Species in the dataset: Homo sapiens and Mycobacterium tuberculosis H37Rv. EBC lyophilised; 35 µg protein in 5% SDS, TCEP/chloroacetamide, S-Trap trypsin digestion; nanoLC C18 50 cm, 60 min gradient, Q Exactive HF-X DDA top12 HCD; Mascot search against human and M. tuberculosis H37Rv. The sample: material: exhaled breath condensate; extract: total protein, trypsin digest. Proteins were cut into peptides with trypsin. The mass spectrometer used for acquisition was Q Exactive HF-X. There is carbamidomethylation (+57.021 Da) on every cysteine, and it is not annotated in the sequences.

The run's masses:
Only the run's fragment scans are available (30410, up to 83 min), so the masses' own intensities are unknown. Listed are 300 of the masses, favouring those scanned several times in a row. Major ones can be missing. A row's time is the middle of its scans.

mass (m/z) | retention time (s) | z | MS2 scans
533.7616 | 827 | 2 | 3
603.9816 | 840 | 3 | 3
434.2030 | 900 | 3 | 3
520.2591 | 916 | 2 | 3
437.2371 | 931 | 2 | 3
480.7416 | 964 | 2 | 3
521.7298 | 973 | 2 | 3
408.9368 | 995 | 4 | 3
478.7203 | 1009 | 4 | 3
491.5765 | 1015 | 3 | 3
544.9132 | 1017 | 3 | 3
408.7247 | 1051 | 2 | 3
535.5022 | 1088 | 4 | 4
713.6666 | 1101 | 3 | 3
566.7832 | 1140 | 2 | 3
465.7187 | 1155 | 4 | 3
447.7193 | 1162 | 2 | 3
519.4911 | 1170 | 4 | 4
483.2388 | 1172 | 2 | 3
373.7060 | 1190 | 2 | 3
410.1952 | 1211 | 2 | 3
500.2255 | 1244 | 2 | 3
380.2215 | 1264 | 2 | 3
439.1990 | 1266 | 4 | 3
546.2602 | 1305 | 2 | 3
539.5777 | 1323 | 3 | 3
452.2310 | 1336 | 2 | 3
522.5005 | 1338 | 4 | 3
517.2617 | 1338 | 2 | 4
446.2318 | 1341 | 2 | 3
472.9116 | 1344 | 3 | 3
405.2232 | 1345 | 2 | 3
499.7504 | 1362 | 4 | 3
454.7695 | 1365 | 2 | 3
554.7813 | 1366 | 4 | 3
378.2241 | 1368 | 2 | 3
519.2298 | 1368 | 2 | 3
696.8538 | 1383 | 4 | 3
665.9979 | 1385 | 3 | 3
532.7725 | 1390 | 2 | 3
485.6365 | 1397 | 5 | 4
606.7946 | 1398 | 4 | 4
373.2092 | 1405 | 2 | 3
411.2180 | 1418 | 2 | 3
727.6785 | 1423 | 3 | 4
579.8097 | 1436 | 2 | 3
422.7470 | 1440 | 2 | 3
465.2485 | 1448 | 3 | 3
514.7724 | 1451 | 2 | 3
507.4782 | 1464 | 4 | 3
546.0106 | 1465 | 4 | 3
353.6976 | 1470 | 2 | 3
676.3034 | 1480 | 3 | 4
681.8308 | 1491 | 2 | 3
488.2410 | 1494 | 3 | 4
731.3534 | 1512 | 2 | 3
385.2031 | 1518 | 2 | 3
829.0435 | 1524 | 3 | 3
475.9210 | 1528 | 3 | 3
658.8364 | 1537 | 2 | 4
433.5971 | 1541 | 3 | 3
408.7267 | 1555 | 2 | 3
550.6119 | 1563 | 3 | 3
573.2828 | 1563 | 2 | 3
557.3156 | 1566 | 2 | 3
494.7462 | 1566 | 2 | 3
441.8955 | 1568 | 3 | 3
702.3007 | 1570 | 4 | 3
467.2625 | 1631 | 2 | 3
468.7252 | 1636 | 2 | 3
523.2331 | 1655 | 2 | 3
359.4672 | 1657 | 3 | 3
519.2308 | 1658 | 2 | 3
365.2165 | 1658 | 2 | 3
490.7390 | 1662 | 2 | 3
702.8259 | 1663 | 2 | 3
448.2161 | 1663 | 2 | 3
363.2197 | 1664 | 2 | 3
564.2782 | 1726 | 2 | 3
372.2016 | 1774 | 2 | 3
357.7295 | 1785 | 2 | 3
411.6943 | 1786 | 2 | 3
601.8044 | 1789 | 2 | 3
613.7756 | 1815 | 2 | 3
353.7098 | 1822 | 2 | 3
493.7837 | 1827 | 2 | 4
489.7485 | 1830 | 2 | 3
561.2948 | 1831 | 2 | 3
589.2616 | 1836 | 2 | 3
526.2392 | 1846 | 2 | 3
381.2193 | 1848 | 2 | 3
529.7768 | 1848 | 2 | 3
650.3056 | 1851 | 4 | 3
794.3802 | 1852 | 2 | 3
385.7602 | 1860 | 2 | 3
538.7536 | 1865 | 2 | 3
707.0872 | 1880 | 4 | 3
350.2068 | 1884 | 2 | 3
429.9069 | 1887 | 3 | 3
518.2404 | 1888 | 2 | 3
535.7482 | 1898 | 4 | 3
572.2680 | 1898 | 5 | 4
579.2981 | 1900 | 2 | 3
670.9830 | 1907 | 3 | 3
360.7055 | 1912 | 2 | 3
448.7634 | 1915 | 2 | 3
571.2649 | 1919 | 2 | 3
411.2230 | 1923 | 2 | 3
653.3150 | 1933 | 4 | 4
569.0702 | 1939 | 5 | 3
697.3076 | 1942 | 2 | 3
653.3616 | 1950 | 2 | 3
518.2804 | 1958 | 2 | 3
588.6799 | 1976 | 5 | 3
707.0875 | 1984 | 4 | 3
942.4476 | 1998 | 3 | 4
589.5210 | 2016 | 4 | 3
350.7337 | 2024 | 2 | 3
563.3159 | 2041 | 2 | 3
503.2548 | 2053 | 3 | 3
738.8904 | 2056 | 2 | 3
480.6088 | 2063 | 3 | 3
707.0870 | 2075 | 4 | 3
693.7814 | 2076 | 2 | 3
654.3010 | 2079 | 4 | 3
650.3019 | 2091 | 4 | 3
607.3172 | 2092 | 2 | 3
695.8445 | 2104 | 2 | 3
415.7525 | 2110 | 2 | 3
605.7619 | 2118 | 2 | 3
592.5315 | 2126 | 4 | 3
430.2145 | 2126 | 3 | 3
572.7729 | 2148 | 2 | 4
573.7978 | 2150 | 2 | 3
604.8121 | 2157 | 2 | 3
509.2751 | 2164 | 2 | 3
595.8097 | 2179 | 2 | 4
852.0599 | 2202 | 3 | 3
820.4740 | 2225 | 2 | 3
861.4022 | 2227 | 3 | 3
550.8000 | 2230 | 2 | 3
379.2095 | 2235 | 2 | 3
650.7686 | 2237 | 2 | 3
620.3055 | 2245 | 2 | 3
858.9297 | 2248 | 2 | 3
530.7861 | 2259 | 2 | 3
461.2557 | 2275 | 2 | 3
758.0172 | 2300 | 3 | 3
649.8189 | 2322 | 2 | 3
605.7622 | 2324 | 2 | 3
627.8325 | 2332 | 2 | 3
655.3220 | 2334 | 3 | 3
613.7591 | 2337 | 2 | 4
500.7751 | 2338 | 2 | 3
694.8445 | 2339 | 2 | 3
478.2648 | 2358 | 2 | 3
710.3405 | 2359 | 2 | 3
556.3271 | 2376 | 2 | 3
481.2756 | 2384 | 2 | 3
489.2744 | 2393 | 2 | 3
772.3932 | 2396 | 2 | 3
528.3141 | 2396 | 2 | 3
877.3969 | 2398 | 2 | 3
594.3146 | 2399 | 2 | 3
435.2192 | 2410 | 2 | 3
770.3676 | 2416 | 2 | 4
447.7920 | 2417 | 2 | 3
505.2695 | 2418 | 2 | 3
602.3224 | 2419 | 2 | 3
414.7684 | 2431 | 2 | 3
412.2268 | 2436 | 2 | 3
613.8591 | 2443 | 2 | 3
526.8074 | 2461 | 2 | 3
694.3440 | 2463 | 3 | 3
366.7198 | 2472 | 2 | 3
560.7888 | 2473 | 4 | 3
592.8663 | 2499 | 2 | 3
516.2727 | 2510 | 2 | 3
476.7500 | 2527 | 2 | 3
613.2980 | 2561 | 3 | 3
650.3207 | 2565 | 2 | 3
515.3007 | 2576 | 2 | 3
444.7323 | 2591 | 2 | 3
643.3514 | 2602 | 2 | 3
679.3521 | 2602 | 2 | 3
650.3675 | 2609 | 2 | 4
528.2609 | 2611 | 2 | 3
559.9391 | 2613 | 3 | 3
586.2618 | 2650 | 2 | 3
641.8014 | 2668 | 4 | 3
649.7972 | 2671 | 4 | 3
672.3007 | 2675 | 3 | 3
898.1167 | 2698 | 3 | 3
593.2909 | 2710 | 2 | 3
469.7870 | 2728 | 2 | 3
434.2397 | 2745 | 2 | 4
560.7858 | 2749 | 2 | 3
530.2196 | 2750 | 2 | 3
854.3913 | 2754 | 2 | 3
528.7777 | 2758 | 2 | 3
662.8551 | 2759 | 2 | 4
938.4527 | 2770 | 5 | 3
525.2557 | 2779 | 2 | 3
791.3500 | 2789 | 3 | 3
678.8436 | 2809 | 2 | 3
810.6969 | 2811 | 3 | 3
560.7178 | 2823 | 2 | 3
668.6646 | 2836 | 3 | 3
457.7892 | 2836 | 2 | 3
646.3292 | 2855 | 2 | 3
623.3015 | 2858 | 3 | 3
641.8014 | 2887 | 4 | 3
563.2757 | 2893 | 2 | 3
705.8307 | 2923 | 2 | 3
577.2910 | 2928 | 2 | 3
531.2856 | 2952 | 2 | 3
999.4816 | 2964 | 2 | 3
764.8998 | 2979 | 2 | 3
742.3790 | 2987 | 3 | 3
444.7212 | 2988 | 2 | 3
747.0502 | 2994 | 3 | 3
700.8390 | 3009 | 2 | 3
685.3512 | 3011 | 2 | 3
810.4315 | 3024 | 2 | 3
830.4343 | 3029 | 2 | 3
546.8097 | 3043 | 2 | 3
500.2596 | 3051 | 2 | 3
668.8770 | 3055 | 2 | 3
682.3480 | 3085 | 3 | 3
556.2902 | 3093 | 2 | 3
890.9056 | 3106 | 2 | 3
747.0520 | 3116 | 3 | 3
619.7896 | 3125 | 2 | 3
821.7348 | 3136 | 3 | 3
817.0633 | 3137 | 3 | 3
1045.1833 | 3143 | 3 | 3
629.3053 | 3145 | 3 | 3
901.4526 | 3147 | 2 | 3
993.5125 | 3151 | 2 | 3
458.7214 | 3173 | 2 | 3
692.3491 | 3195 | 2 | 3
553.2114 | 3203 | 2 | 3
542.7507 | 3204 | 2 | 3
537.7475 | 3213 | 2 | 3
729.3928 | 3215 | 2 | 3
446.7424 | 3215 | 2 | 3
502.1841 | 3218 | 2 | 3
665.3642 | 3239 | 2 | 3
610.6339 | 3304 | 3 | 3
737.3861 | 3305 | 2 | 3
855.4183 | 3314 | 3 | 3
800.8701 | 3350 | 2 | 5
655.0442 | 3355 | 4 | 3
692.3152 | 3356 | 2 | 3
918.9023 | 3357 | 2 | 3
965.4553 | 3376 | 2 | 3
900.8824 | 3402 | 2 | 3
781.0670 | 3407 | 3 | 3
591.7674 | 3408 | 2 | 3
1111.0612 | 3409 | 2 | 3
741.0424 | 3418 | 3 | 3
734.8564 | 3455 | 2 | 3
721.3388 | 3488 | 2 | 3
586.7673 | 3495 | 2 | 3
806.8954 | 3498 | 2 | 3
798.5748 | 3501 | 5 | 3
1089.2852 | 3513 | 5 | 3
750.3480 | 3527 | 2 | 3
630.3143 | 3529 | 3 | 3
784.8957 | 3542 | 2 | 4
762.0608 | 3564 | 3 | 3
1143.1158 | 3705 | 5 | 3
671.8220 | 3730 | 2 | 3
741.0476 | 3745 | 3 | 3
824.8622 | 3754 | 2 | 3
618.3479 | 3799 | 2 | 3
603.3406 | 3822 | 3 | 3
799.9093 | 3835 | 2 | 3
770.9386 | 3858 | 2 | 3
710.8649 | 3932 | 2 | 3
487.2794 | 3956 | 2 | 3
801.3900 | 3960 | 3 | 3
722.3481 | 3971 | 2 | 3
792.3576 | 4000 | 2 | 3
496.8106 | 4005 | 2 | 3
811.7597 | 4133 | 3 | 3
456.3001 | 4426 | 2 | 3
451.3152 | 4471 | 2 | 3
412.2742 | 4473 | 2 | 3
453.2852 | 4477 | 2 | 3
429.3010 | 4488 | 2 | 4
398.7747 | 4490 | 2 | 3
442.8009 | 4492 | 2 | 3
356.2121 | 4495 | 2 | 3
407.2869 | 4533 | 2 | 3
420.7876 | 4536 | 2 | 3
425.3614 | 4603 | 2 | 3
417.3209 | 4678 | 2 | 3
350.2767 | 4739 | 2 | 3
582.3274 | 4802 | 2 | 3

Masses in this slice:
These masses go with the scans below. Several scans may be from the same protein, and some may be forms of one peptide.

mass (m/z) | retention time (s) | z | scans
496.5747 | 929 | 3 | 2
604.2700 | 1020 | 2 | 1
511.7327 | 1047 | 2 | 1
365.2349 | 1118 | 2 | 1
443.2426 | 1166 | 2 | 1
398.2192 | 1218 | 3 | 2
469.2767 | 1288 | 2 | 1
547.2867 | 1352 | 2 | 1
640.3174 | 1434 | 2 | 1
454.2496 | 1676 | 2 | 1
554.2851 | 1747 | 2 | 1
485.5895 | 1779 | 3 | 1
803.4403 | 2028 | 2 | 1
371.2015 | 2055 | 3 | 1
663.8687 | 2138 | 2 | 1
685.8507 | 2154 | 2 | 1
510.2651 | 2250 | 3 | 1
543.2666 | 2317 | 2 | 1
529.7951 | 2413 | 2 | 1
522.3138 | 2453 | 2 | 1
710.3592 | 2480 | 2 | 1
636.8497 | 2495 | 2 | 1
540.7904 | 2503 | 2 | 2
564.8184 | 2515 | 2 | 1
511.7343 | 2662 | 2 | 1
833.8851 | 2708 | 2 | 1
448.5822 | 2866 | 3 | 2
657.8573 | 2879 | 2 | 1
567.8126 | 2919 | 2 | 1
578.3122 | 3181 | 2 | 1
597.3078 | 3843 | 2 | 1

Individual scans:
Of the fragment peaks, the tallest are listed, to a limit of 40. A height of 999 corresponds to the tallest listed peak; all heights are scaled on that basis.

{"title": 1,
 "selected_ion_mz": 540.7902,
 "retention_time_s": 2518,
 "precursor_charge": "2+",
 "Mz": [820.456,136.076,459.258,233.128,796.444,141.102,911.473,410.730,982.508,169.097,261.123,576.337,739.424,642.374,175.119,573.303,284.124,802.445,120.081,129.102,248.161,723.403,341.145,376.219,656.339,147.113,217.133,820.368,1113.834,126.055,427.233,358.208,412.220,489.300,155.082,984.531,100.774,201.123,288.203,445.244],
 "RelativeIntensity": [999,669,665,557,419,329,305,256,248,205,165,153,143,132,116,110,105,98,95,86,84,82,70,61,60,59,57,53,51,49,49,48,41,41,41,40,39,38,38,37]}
Peptide call: YPPFSLQTK
Reliability: almost certain
Source protein: DUF4389 domain-containing protein (A4S10_01986, A0A066RZL1)
Fragment ions: y1 (147.113) | y2 (248.161) | y3 (376.219) | y4 (489.300) | y5 (576.337) | y6 (723.403) | y7 (820.456) | y7++ (410.730) | y8++ (459.258) | b2 (261.123) | y1-H2O (129.102) | y3-H2O (358.208) | y7-H2O (802.445) | a2 (233.128) | int(SL) (201.123) | int(PFSL) (445.244) | int(PFSLQ) (573.303) | immonium F (120.081) | immonium Y (136.076)

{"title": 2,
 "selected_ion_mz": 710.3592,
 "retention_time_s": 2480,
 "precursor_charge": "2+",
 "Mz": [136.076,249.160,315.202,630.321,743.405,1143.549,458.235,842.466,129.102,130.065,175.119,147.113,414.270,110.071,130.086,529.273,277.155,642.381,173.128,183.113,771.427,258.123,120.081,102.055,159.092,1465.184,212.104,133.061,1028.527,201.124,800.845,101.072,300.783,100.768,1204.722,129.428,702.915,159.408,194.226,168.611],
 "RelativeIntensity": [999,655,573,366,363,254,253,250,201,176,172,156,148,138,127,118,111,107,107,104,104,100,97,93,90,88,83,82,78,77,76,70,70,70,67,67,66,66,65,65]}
Peptide call: YLDDAAELDVPAK
Reliability: highly likely
Source protein: D-alanine--D-alanine ligase (ddl, P9WP31)
Fragment ions: y1 (147.113) | y3 (315.202) | y4 (414.270) | y6 (642.381) | y7 (771.427) | y8 (842.466) | y10 (1028.527) | y11 (1143.549) | b2 (277.155) | y1-H2O (129.102) | y1-NH3 (130.086) | y2-NH3 (201.124) | a2 (249.160) | immonium E (102.055) | immonium Y (136.076)

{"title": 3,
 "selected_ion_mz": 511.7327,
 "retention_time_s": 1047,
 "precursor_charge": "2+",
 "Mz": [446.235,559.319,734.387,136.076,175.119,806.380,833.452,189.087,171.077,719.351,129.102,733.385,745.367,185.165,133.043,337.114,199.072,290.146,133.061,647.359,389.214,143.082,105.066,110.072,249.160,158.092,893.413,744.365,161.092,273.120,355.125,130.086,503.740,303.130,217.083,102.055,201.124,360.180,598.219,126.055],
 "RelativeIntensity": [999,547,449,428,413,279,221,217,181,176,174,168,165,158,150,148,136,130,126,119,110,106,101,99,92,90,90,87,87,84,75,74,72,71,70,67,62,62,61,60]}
Peptide call: ESSCLGVDR
Reliability: almost certain
Source protein: GMP reductase (guaB1, P9WKI3)
Fragment ions: y1 (175.119) | y2 (290.146) | y3 (389.214) | y4 (446.235) | y5 (559.319) | y6 (719.351) | y6++ (360.180) | y7 (806.380) | y8 (893.413) | b2 (217.083) | y1-NH3 (158.092) | y2-NH3 (273.120) | b2-H2O (199.072) | a1 (102.055) | a2 (189.087) | immonium C(cam) (133.043)

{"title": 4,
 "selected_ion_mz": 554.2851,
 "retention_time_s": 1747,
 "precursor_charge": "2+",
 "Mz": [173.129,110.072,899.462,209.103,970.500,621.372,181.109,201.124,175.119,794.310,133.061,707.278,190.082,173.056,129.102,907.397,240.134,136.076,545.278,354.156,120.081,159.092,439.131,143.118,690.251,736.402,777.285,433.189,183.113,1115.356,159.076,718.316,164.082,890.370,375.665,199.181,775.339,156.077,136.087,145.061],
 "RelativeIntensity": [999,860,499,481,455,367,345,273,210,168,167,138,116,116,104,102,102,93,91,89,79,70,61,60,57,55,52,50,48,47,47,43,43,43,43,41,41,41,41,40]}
Peptide call: HAYDYGLIR
Reliability: almost certain
Source protein: Ribosome hibernation promotion factor (hpf, O05886)
Fragment ions: y1 (175.119) | y5 (621.372) | y6 (736.402) | y7 (899.462) | y8 (970.500) | b2 (209.103) | b6 (707.278) | b3-H2O (354.156) | a2 (181.109) | prec-H2O++ (545.278) | immonium H (110.072) | immonium Y (136.076)

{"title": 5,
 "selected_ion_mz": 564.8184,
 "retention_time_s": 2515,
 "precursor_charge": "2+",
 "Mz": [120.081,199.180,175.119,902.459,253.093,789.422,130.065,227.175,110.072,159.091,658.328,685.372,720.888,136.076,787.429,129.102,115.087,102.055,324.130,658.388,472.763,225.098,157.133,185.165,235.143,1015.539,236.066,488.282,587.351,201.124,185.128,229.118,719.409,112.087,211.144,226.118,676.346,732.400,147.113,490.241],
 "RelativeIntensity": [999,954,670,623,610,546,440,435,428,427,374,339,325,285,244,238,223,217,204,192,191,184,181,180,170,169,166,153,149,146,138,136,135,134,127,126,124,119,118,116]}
Peptide call: LLDEAVLAER
Reliability: almost certain
Source protein: Uncharacterized protein Rv0959 (Rv0959, P9WKN1) (or a close relative)
Fragment ions: y1 (175.119) | y4 (488.282) | y5 (587.351) | y6 (658.388) | y7 (787.429) | y8 (902.459) | y9 (1015.539) | b2 (227.175) | a2 (199.180) | immonium E (102.055) | immonium R-NH3 (112.087)

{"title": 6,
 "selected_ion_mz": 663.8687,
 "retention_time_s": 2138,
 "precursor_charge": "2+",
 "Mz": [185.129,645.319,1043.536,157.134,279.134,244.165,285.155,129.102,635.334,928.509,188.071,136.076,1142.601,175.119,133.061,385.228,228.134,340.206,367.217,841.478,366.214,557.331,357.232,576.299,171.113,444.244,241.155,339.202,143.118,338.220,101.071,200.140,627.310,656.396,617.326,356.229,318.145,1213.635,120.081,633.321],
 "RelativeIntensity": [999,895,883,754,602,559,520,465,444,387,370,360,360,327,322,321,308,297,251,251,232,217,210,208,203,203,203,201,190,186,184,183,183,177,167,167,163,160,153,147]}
Peptide call: LAVDSGQVLAEPK
Reliability: almost certain
Source protein: Ribosome hibernation promotion factor (hpf, O05886)
Fragment ions: y2 (244.165) | y4 (444.244) | y5 (557.331) | y6 (656.396) | y8 (841.478) | y9 (928.509) | y10 (1043.536) | y11 (1142.601) | y12 (1213.635) | b2 (185.129) | y1-H2O (129.102) | a2 (157.134) | int(GQV) (285.155) | immonium Q (101.071)

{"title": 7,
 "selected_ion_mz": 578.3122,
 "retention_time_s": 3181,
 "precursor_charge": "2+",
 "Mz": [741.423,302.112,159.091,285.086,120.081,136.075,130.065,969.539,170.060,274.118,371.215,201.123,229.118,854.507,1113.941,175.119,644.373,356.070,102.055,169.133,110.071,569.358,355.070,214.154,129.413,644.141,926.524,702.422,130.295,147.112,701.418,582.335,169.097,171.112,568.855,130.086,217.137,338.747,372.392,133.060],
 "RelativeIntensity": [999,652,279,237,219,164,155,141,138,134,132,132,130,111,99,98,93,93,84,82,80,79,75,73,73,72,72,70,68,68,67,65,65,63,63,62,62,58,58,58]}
Peptide call: WDLPAAVVER
Reliability: almost certain
Source protein: Methionyl-tRNA formyltransferase (fmt, P9WND3)
Fragment ions: y1 (175.119) | y6 (644.373) | y7 (741.423) | y7++ (371.215) | y8 (854.507) | y9 (969.539) | b2 (302.112) | a2 (274.118) | int(PA) (169.097) | int(AV) (171.112) | int(DL-CO) (201.123) | int(DL) (229.118) | immonium E (102.055) | immonium W (159.091)

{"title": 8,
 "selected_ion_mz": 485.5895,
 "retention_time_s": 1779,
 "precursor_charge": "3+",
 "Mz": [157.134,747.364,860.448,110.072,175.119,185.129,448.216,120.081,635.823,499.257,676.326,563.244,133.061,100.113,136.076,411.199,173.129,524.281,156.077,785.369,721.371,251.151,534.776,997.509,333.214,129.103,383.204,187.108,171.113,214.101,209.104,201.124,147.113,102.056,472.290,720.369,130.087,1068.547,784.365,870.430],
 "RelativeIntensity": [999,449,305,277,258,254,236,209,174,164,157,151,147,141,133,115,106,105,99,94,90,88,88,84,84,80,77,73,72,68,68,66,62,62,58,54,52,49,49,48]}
Peptide call: AITTAHLALDSADR
Reliability: almost certain
Source protein: 2,3-bisphosphoglycerate-dependent phosphoglycerate mutase (gpmA, P9WIC9)
Fragment ions: y1 (175.119) | y4 (448.216) | y5 (563.244) | y6 (676.326) | y7 (747.364) | y8 (860.448) | y9 (997.509) | y9++ (499.257) | y10 (1068.547) | y10++ (534.776) | y12++ (635.823) | b2 (185.129) | a2 (157.134) | int(AH) (209.104) | int(HL) (251.151) | int(TTAH) (411.199) | immonium H (110.072)

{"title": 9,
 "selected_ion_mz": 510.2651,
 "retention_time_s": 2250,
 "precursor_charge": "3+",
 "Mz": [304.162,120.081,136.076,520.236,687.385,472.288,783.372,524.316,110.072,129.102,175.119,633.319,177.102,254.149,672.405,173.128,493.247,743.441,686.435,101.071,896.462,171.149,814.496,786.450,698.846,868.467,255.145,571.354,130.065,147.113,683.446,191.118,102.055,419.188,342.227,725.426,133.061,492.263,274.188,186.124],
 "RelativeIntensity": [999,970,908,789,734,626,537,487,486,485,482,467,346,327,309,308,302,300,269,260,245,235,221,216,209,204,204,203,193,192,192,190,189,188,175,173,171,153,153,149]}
Peptide call: VVQHDFGLLTDER
Reliability: almost certain
Source protein: 5'-methylthioadenosine/S-adenosylhomocysteine nucleosidase (mtnN, P9WJM3)
Fragment ions: y1 (175.119) | y2 (304.162) | y3 (419.188) | y4 (520.236) | y5 (633.319) | b7 (783.372) | b8 (896.462) | a2 (171.149) | a8 (868.467) | immonium Q (101.071) | immonium E (102.055) | immonium H (110.072) | immonium F (120.081)

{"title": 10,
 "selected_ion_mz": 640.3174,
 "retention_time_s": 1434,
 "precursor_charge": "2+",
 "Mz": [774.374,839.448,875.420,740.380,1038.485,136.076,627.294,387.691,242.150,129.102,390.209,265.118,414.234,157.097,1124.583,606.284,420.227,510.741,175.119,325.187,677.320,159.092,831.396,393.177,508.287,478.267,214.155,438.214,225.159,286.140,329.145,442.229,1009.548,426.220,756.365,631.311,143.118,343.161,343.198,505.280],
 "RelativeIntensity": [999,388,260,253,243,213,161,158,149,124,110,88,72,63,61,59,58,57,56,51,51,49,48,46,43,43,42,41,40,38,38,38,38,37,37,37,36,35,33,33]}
Peptide call: AGIYTPATDSAGR
Reliability: almost certain
Source protein: GMP reductase (guaB1, P9WKI3)
Fragment ions: y1 (175.119) | y4 (390.209) | y6 (606.284) | y7 (677.320) | y8 (774.374) | y8++ (387.691) | y9 (875.420) | y9++ (438.214) | y10 (1038.485) | b3 (242.150) | y8-H2O (756.365) | y10-H2O++ (510.741) | a3 (214.155) | prec-H2O++ (631.311) | int(YT) (265.118) | immonium Y (136.076)

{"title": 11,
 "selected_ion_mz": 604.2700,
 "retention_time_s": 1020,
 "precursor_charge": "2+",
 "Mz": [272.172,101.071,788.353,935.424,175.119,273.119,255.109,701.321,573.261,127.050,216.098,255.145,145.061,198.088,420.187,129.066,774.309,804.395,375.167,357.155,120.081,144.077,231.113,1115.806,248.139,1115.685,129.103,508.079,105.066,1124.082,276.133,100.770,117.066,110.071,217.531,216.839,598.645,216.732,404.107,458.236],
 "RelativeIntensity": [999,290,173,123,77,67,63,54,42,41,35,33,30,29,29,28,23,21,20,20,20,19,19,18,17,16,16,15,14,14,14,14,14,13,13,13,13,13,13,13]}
Peptide call: GSQFSQDADPR
Reliability: almost certain
Source protein: 2,3-bisphosphoglycerate-dependent phosphoglycerate mutase (gpmA, P9WIC9)
Fragment ions: y1 (175.119) | y2 (272.172) | y4 (458.236) | y5 (573.261) | y6 (701.321) | y7 (788.353) | y8 (935.424) | b2 (145.061) | b3 (273.119) | b4 (420.187) | y2-NH3 (255.145) | b2-H2O (127.050) | b3-H2O (255.109) | a2 (117.066) | int(SQ-H2O) (198.088) | int(SQ) (216.098) | int(QF-CO) (248.139) | int(QF) (276.133) | immonium Q (101.071) | immonium F (120.081)

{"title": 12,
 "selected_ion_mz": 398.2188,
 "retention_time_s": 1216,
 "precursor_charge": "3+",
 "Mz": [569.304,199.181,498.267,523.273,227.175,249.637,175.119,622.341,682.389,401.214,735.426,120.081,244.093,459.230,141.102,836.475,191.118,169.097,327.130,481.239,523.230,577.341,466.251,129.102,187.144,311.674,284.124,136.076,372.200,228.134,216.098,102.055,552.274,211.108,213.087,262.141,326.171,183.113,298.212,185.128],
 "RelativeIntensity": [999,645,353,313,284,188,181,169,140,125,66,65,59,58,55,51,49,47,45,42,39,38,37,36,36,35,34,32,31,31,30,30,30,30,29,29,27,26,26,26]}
Peptide call: INETLVGGPHR
Reliability: almost certain
Source protein: Carotenoid cleavage oxygenase (Rv0654, P9WPR5)
Fragment ions: y1 (175.119) | y4 (466.251) | y5 (523.273) | y5++ (262.141) | y6 (622.341) | y6++ (311.674) | y7 (735.426) | y8 (836.475) | b2 (228.134) | b2-NH3 (211.108) | immonium E (102.055)
Looks chimeric with: IIAPPER, 2+, precursor 398.24. Ions: b2 (227.175) | b3 (298.212) | y3 (401.214) | y4 (498.267) | y5 (569.304) | y6 (682.389)

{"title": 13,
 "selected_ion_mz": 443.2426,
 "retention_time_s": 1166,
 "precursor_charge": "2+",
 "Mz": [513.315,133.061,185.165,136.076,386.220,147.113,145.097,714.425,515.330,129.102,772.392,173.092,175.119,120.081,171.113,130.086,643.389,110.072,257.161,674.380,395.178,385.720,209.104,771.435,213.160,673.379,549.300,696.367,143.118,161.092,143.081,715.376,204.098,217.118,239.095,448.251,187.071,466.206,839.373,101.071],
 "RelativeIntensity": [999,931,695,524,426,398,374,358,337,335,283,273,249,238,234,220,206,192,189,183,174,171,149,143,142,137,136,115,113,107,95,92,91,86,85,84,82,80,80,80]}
Peptide call: LGSDPGLAR
Reliability: almost certain
Source protein: Uncharacterized protein Rv0959 (Rv0959, P9WKN1) (or a close relative)
Fragment ions: y1 (175.119) | y5 (513.315) | y5++ (257.161) | y7 (715.376) | y8 (772.392) | b2 (171.113) | a2 (143.118)

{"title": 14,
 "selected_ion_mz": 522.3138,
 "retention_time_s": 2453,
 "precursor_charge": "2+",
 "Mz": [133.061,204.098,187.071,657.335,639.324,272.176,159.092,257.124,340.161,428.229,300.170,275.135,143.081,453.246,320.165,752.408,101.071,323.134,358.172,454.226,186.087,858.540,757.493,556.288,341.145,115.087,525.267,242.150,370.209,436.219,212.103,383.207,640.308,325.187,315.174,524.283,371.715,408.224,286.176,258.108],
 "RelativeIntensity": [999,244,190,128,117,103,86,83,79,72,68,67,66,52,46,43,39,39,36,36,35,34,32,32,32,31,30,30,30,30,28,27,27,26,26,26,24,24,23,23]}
Peptide call: ANTGSLVLLR
Reliability: about even
Source protein: 2,3-bisphosphoglycerate-dependent phosphoglycerate mutase (gpmA, P9WIC9), if the peptide is right
Fragment ions: y7 (757.493) | y8 (858.540) | b2 (186.087)

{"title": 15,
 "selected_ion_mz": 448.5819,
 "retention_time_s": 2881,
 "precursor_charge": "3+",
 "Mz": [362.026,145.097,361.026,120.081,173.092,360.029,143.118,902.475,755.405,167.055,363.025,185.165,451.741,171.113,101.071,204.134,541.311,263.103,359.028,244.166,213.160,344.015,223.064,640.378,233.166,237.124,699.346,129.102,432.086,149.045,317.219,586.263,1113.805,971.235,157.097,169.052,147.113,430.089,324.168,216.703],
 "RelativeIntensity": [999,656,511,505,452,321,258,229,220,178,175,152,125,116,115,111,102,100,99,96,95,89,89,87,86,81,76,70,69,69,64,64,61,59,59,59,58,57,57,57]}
Peptide call: TAVGLFDVSHLGK
Reliability: almost certain
Source protein: Aminomethyltransferase (gcvT, P9WN51)
Fragment ions: y1 (147.113) | y2 (204.134) | y3 (317.219) | y5 (541.311) | y6 (640.378) | y7 (755.405) | y8 (902.475) | y8++ (451.741) | b2 (173.092) | y1-H2O (129.102) | a2 (145.097) | a3 (244.166) | int(VSH) (324.168) | immonium F (120.081)

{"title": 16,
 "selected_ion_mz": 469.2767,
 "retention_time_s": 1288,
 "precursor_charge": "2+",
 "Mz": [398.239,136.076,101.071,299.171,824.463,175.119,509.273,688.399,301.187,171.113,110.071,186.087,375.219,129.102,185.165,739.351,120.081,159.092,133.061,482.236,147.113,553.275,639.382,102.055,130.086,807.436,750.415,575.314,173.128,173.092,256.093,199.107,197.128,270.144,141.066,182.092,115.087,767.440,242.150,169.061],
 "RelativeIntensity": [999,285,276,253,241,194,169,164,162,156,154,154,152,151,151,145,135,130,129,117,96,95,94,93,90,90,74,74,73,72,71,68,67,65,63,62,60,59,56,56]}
Peptide call: LGQIQPPGK
Reliability: almost certain
Source protein: Methionyl-tRNA formyltransferase (fmt, P9WND3)
Fragment ions: y1 (147.113) | y3 (301.187) | y4 (398.239) | y6 (639.382) | y7 (767.440) | y8 (824.463) | b2 (171.113) | b3 (299.171) | y1-H2O (129.102) | y1-NH3 (130.086) | y5-NH3 (509.273) | y7-NH3 (750.415) | y8-NH3 (807.436) | int(GQ) (186.087) | int(QI) (242.150) | immonium Q (101.071)

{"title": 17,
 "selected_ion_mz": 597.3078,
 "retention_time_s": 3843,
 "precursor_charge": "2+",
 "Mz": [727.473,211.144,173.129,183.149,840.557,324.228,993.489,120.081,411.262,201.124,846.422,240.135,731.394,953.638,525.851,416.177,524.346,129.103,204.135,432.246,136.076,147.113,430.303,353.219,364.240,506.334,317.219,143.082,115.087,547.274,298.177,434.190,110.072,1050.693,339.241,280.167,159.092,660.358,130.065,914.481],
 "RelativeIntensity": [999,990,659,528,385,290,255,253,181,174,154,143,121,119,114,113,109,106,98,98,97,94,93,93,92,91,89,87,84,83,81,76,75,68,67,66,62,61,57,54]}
Peptide call: SIFDALDGIDK
Reliability: almost certain
Source protein: Siderophore exporter MmpL4 (mmpL4, P9WJV3)
Fragment ions: y1 (147.113) | y4 (432.246) | y5 (547.274) | y6 (660.358) | y7 (731.394) | y8 (846.422) | y9 (993.489) | b2 (201.124) | y1-H2O (129.103) | a2 (173.129) | immonium F (120.081)

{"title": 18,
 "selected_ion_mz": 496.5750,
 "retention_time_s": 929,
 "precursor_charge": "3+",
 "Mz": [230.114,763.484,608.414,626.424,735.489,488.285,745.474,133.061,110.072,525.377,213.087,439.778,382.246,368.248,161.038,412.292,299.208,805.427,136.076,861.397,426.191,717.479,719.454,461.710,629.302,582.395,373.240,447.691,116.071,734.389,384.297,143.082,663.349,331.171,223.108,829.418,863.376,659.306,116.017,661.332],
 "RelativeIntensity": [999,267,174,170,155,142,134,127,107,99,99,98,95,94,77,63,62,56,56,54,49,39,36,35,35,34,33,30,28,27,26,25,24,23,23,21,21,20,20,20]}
Peptide call: no confident match

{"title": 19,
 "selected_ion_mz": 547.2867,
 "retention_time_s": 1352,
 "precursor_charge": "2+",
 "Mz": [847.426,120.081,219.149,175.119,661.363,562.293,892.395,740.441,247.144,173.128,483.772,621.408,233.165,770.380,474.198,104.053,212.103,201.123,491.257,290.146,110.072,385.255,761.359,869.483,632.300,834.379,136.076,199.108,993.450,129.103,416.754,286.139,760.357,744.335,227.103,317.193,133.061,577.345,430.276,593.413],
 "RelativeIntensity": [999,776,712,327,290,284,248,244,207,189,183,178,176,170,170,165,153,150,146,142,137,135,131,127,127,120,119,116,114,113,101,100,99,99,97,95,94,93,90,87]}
Peptide call: FVGEVAASSAR
Reliability: almost certain
Source protein: 5'-methylthioadenosine/S-adenosylhomocysteine nucleosidase (mtnN, P9WJM3)
Fragment ions: y1 (175.119) | y5 (491.257) | y6 (562.293) | y7 (661.363) | y9 (847.426) | b2 (247.144) | a2 (219.149) | int(VGE) (286.139) | immonium F (120.081)

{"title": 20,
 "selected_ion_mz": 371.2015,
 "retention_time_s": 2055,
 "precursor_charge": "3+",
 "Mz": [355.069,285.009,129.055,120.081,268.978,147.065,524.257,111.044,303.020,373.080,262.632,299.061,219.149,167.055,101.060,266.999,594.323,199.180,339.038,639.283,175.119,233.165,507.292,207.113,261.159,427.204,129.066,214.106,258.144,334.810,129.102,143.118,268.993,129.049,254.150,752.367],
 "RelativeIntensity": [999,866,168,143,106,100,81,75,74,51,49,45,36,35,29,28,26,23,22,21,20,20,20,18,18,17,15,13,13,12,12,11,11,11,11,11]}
Peptide call: VFLIDPHDR
Reliability: highly likely
Source protein: DUF4389 domain-containing protein (A4S10_01986, A0A066RZL1)
Fragment ions: y1 (175.119) | y3 (427.204) | y3++ (214.106) | y4 (524.257) | y4++ (262.632) | y5 (639.283) | y6 (752.367) | a2 (219.149) | immonium F (120.081)

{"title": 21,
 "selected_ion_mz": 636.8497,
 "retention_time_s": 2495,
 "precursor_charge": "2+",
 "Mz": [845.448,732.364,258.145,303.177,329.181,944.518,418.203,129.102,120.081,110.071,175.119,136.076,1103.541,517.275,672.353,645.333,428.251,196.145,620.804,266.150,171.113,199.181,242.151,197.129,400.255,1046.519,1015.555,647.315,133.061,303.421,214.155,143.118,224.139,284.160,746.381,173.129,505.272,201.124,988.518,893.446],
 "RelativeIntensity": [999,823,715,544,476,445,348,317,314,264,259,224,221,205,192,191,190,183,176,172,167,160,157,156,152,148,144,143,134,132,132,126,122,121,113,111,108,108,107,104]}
Peptide call: SGLAVLSQVDGAR
Reliability: almost certain
Source protein: F420H(2)-dependent biliverdin reductase (Rv2074, P9WLL7)
Fragment ions: y1 (175.119) | y3 (303.177) | y4 (418.203) | y5 (517.275) | y6 (645.333) | y7 (732.364) | y8 (845.448) | y9 (944.518) | y10 (1015.555) | b3 (258.145) | b4 (329.181) | b5 (428.251) | a5 (400.255) | int(GL-CO) (143.118) | int(GL) (171.113) | int(LS-CO) (173.129) | int(LS) (201.124) | int(GLA) (242.151)

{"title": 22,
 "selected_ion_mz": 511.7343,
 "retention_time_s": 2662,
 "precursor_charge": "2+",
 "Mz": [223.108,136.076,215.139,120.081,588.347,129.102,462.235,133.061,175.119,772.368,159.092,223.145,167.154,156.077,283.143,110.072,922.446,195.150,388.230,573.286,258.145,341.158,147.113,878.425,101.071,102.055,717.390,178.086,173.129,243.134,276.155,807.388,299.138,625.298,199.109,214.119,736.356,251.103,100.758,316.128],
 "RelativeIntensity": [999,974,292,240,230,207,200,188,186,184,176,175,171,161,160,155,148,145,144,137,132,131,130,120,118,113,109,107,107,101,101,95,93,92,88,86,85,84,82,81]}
Peptide call: SYFYWEK
Reliability: almost certain
Source protein: Siderophore exporter MmpL4 (mmpL4, P9WJV3) (or a close relative)
Fragment ions: y1 (147.113) | y2 (276.155) | y3 (462.235) | y4 (625.298) | y5 (772.368) | b2 (251.103) | y1-H2O (129.102) | y2-H2O (258.145) | a2 (223.108) | int(WE) (316.128) | immonium E (102.055) | immonium F (120.081) | immonium Y (136.076) | immonium W (159.092)

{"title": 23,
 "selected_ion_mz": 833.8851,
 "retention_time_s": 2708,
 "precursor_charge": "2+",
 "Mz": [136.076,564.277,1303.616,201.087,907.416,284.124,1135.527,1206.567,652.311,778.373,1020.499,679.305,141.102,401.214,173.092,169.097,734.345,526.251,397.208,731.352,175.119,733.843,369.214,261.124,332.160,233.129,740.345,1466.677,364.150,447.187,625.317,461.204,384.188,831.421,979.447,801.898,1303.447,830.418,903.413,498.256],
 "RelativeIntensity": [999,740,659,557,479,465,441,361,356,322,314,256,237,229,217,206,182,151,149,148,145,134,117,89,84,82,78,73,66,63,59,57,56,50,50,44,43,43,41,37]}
Peptide call: AEYPADLEVDYPER
Reliability: almost certain
Source protein: DUF4389 domain-containing protein (A4S10_01986, A0A066RZL1)
Fragment ions: y1 (175.119) | y3 (401.214) | y4 (564.277) | y5 (679.305) | y6 (778.373) | y7 (907.416) | y8 (1020.499) | y9 (1135.527) | y10 (1206.567) | y11 (1303.616) | y11++ (652.311) | y12 (1466.677) | y12++ (733.843) | b2 (201.087) | b3 (364.150) | b4 (461.204) | y3-NH3 (384.188) | a2 (173.092) | int(PA-CO) (141.102) | int(PA) (169.097) | int(YP-CO) (233.129) | int(YP) (261.124) | int(PAD) (284.124) | int(YPA) (332.160) | int(PADL) (397.208) | int(YPAD) (447.187) | int(PADLE) (526.251) | int(PADLEV) (625.317) | immonium Y (136.076) | y12++ isotope (734.345)

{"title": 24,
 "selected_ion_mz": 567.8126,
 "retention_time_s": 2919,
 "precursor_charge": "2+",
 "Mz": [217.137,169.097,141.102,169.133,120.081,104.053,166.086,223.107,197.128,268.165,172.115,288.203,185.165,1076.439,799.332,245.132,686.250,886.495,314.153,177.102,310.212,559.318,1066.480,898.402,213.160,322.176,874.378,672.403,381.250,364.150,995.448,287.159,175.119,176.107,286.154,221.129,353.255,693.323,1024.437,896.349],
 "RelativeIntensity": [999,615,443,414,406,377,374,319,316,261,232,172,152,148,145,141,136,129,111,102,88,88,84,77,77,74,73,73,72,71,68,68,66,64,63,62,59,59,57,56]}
Peptide call: FTDVIVGDLR
Reliability: highly likely
Source protein: 2,3-bisphosphoglycerate-dependent phosphoglycerate mutase (gpmA, P9WIC9)
Fragment ions: y1 (175.119) | y2 (288.203) | y5 (559.318) | y6 (672.403) | y8 (886.495) | b3 (364.150) | a2 (221.129) | immonium F (120.081)

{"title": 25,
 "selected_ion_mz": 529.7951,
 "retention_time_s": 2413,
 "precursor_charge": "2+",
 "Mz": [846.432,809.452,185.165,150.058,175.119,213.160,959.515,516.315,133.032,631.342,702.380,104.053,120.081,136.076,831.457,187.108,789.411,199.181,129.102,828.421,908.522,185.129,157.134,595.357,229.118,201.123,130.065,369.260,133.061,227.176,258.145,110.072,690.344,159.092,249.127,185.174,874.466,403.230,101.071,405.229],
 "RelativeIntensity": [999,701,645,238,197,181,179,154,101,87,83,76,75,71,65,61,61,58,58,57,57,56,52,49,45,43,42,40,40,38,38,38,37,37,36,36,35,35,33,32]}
Peptide call: VLGSADLLDR
Reliability: almost certain
Source protein: F420H(2)-dependent biliverdin reductase (Rv2074, P9WLL7)
Fragment ions: y1 (175.119) | y3 (403.230) | y4 (516.315) | y5 (631.342) | y6 (702.380) | y7 (789.411) | y8 (846.432) | y9 (959.515) | b2 (213.160) | y8-H2O (828.421) | a2 (185.165) | int(LL-CO) (199.181) | int(DL-CO) (201.123) | int(LL) (227.176) | int(DL) (229.118) | int(LGS) (258.145)

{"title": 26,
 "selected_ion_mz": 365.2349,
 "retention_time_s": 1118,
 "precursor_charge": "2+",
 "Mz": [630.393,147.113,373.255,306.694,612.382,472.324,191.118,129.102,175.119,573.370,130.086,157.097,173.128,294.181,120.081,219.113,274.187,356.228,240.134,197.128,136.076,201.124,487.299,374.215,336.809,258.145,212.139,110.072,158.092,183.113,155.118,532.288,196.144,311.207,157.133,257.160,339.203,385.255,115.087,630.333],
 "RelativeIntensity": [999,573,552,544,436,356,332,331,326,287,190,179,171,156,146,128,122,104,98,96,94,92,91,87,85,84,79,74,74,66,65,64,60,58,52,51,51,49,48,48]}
Peptide call: VGTVVVR
Reliability: almost certain
Source protein: Siderophore exporter MmpL4 (mmpL4, P9WJV3)
Fragment ions: y1 (175.119) | y2 (274.187) | y3 (373.255) | y4 (472.324) | y5 (573.370) | y6 (630.393) | b2 (157.097) | b3 (258.145) | y1-NH3 (158.092) | y2-NH3 (257.160) | y6-H2O (612.382) | y6-H2O++ (306.694) | b3-H2O (240.134) | b4-H2O (339.203) | a2 (129.102) | prec-H2O++ (356.228) | int(TV-CO) (173.128) | int(TV-H2O) (183.113) | int(TV) (201.124)

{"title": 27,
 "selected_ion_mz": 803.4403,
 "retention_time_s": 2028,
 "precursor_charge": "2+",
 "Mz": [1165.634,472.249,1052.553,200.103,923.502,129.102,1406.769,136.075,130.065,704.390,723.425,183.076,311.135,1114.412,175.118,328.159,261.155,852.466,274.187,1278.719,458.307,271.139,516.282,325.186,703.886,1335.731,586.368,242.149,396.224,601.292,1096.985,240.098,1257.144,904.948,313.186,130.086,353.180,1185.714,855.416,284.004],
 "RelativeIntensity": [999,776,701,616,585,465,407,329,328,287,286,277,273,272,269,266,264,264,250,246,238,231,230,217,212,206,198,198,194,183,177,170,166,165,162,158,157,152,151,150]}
Peptide call: AQAGLLEAEHQAIVR
Reliability: almost certain
Source protein: ESAT-6-like protein EsxO (esxO, P9WNI7) (or a close relative)
Fragment ions: y1 (175.118) | y2 (274.187) | y4 (458.307) | y5 (586.368) | y6 (723.425) | y7 (852.466) | y8 (923.502) | y9 (1052.553) | y10 (1165.634) | y11 (1278.719) | y12 (1335.731) | y13 (1406.769) | y13++ (703.886) | b2 (200.103) | b3 (271.139) | b4 (328.159) | b2-NH3 (183.076) | b4-NH3 (311.135) | b12-H2O++ (601.292) | int(AGL) (242.149) | int(QAI) (313.186) | y13++ isotope (704.390)

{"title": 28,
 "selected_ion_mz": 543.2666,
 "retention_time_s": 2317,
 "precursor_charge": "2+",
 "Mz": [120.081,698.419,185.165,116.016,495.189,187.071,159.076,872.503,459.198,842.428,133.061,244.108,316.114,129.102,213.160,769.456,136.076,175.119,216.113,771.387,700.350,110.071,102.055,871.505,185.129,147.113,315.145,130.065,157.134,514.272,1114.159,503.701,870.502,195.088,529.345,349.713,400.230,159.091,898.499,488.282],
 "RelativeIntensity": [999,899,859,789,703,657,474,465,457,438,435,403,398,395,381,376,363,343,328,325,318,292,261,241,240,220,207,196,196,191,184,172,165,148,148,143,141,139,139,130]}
Peptide call: GWAAWNPQR
Reliability: almost certain
Source protein: methylmalonate-semialdehyde dehydrogenase (CoA acylating) (mmsA, O53816)
Fragment ions: y1 (175.119) | y3 (400.230) | y4 (514.272) | y5 (700.350) | y6 (771.387) | y7 (842.428) | b2 (244.108) | b3 (315.145) | a2 (216.113) | immonium W (159.091)
Looks chimeric with: DAEAPLDVVR, 2+, precursor 542.79. Ions: b2 (187.071) | b3 (316.114) | y4 (488.282) | y6 (698.419) | y7 (769.456) | y8 (898.499)

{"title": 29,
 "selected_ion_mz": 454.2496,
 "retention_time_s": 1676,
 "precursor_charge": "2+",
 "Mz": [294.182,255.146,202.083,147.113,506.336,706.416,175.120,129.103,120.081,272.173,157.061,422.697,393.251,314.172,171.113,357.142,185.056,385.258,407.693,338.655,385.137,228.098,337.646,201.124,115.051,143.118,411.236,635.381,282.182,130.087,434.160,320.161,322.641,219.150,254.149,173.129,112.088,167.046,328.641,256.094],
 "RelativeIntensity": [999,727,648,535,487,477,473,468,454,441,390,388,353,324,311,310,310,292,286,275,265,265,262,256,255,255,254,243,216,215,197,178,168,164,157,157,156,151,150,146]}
Peptide call: SNAEIVFK
Reliability: almost certain
Source protein: Ribosome hibernation promotion factor (hpf, O05886)
Fragment ions: y1 (147.113) | y2 (294.182) | y3 (393.251) | y4 (506.336) | y5 (635.381) | y6 (706.416) | b2 (202.083) | y1-H2O (129.103) | y1-NH3 (130.087) | b2-NH3 (185.056) | b3-NH3 (256.094) | b4-NH3 (385.137) | int(AEI) (314.172) | immonium F (120.081)

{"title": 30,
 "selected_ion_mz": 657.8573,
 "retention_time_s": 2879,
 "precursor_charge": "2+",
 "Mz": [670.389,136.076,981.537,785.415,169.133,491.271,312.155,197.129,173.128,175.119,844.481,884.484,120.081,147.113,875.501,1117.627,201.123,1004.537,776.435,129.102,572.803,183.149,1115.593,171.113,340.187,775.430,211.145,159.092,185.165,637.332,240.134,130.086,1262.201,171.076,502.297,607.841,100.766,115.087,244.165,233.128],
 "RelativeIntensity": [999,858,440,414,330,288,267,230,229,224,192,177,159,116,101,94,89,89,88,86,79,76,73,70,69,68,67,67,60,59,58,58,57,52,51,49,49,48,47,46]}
Peptide call: LGYPVDPAVIDR
Reliability: almost certain
Source protein: 5'-methylthioadenosine/S-adenosylhomocysteine nucleosidase (mtnN, P9WJM3)
Fragment ions: y1 (175.119) | y4 (502.297) | y6 (670.389) | y7 (785.415) | y8 (884.484) | y9 (981.537) | y9++ (491.271) | y10++ (572.803) | b2 (171.113) | int(PV-CO) (169.133) | int(PV) (197.129) | int(PVD) (312.155) | immonium Y (136.076)

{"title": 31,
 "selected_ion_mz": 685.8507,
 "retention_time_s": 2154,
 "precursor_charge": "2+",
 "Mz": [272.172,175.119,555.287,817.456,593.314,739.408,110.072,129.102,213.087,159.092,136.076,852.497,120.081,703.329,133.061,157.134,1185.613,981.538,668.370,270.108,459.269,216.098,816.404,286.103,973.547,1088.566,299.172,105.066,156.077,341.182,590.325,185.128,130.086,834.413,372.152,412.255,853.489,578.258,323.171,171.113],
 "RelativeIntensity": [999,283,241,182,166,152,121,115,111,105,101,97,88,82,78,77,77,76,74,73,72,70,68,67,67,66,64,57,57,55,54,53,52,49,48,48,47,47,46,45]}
Peptide call: SGSGTELALPADPR
Reliability: almost certain
Source protein: D-alanine--D-alanine ligase (ddl, P9WP31)
Fragment ions: y1 (175.119) | y2 (272.172) | y5 (555.287) | y6 (668.370) | y7 (739.408) | y8 (852.497) | y9 (981.538) | b8 (703.329) | b9 (816.404) | b5-H2O (372.152) | int(LA-CO) (157.134) | int(LA) (185.128) | int(DP) (213.087)

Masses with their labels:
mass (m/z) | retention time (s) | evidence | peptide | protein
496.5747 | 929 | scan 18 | unassigned | -
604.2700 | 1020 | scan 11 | GSQFSQDADPR | gpmA
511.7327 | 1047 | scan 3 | ESSCLGVDR | guaB1
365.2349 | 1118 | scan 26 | VGTVVVR | mmpL4
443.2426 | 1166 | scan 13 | LGSDPGLAR | Rv0959 (or a close relative)
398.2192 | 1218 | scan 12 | INETLVGGPHR | Rv0654
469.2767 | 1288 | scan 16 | LGQIQPPGK | fmt
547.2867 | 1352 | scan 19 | FVGEVAASSAR | mtnN
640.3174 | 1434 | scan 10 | AGIYTPATDSAGR | guaB1
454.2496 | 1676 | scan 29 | SNAEIVFK | hpf
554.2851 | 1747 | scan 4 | HAYDYGLIR | hpf
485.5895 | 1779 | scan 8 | AITTAHLALDSADR | gpmA
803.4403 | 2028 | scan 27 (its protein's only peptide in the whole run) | AQAGLLEAEHQAIVR | esxO (or a close relative) (rests on one peptide)
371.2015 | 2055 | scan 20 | VFLIDPHDR | DUF4389 domain-containing protein (A0A066RZL1)
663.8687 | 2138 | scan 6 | LAVDSGQVLAEPK | hpf
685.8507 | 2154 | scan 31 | SGSGTELALPADPR | ddl
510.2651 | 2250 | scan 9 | VVQHDFGLLTDER | mtnN
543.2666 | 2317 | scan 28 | GWAAWNPQR | mmsA
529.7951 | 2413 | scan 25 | VLGSADLLDR | Rv2074
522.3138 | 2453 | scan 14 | ANTGSLVLLR (uncertain) | gpmA, if the peptide is right
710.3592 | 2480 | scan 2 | YLDDAAELDVPAK | ddl
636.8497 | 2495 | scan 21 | SGLAVLSQVDGAR | Rv2074
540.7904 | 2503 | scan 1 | YPPFSLQTK | DUF4389 domain-containing protein (A0A066RZL1)
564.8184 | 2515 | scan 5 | LLDEAVLAER | Rv0959 (or a close relative)
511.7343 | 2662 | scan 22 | SYFYWEK | mmpL4 (or a close relative)
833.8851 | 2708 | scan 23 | AEYPADLEVDYPER | DUF4389 domain-containing protein (A0A066RZL1)
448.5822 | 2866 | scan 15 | TAVGLFDVSHLGK | gcvT
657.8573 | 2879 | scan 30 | LGYPVDPAVIDR | mtnN
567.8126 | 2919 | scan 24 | FTDVIVGDLR | gpmA
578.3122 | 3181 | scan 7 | WDLPAAVVER | fmt
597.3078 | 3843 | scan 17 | SIFDALDGIDK | mmpL4

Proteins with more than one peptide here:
- Scans 1, 20 and 23: 3 peptides of DUF4389 domain-containing protein (A4S10_01986, A0A066RZL1). These scans cover residues 92-114 and 145-153 of its 239 residues.
- Scans 2 and 31: 2 peptides of D-alanine--D-alanine ligase (ddl, P9WP31). These scans cover residues 78-91 and 277-289 of its 373 residues.
- Scans 3 and 10: 2 peptides of GMP reductase (guaB1, P9WKI3). These scans cover residues 138-146 and 203-215 of its 479 residues.
- Scans 4, 6 and 29: 3 peptides of Ribosome hibernation promotion factor (hpf, O05886). These scans cover residues 4-24 and 209-217 of its 219 residues.
- Scans 5 and 13: 2 peptides of Uncharacterized protein Rv0959 (Rv0959, P9WKN1). These scans cover residues 108-117 and 629-637 of its 672 residues. Each could also come from a close relative.
- Scans 7 and 16: 2 peptides of Methionyl-tRNA formyltransferase (fmt, P9WND3). These scans cover residues 214-223 and 283-291 of its 312 residues.
- Scans 8, 11 and 24: 3 peptides of 2,3-bisphosphoglycerate-dependent phosphoglycerate mutase (gpmA, P9WIC9). These scans cover residues 64-77, 130-140 and 164-173 of its 249 residues. Scan 14 may belong here too.
- Scans 9, 19 and 30: 3 peptides of 5'-methylthioadenosine/S-adenosylhomocysteine nucleosidase (mtnN, P9WJM3). These scans cover residues 97-109, 127-138 and 233-243 of its 255 residues.
- Scans 17, 22 and 26: 3 peptides of Siderophore exporter MmpL4 (mmpL4, P9WJV3). These scans cover residues 377-383, 578-584 and 597-607 of its 967 residues. 1 of the peptides could also come from a close relative.
- Scans 21 and 25: 2 peptides of F420H(2)-dependent biliverdin reductase (Rv2074, P9WLL7). These scans cover residues 68-80 and 127-136 of its 137 residues.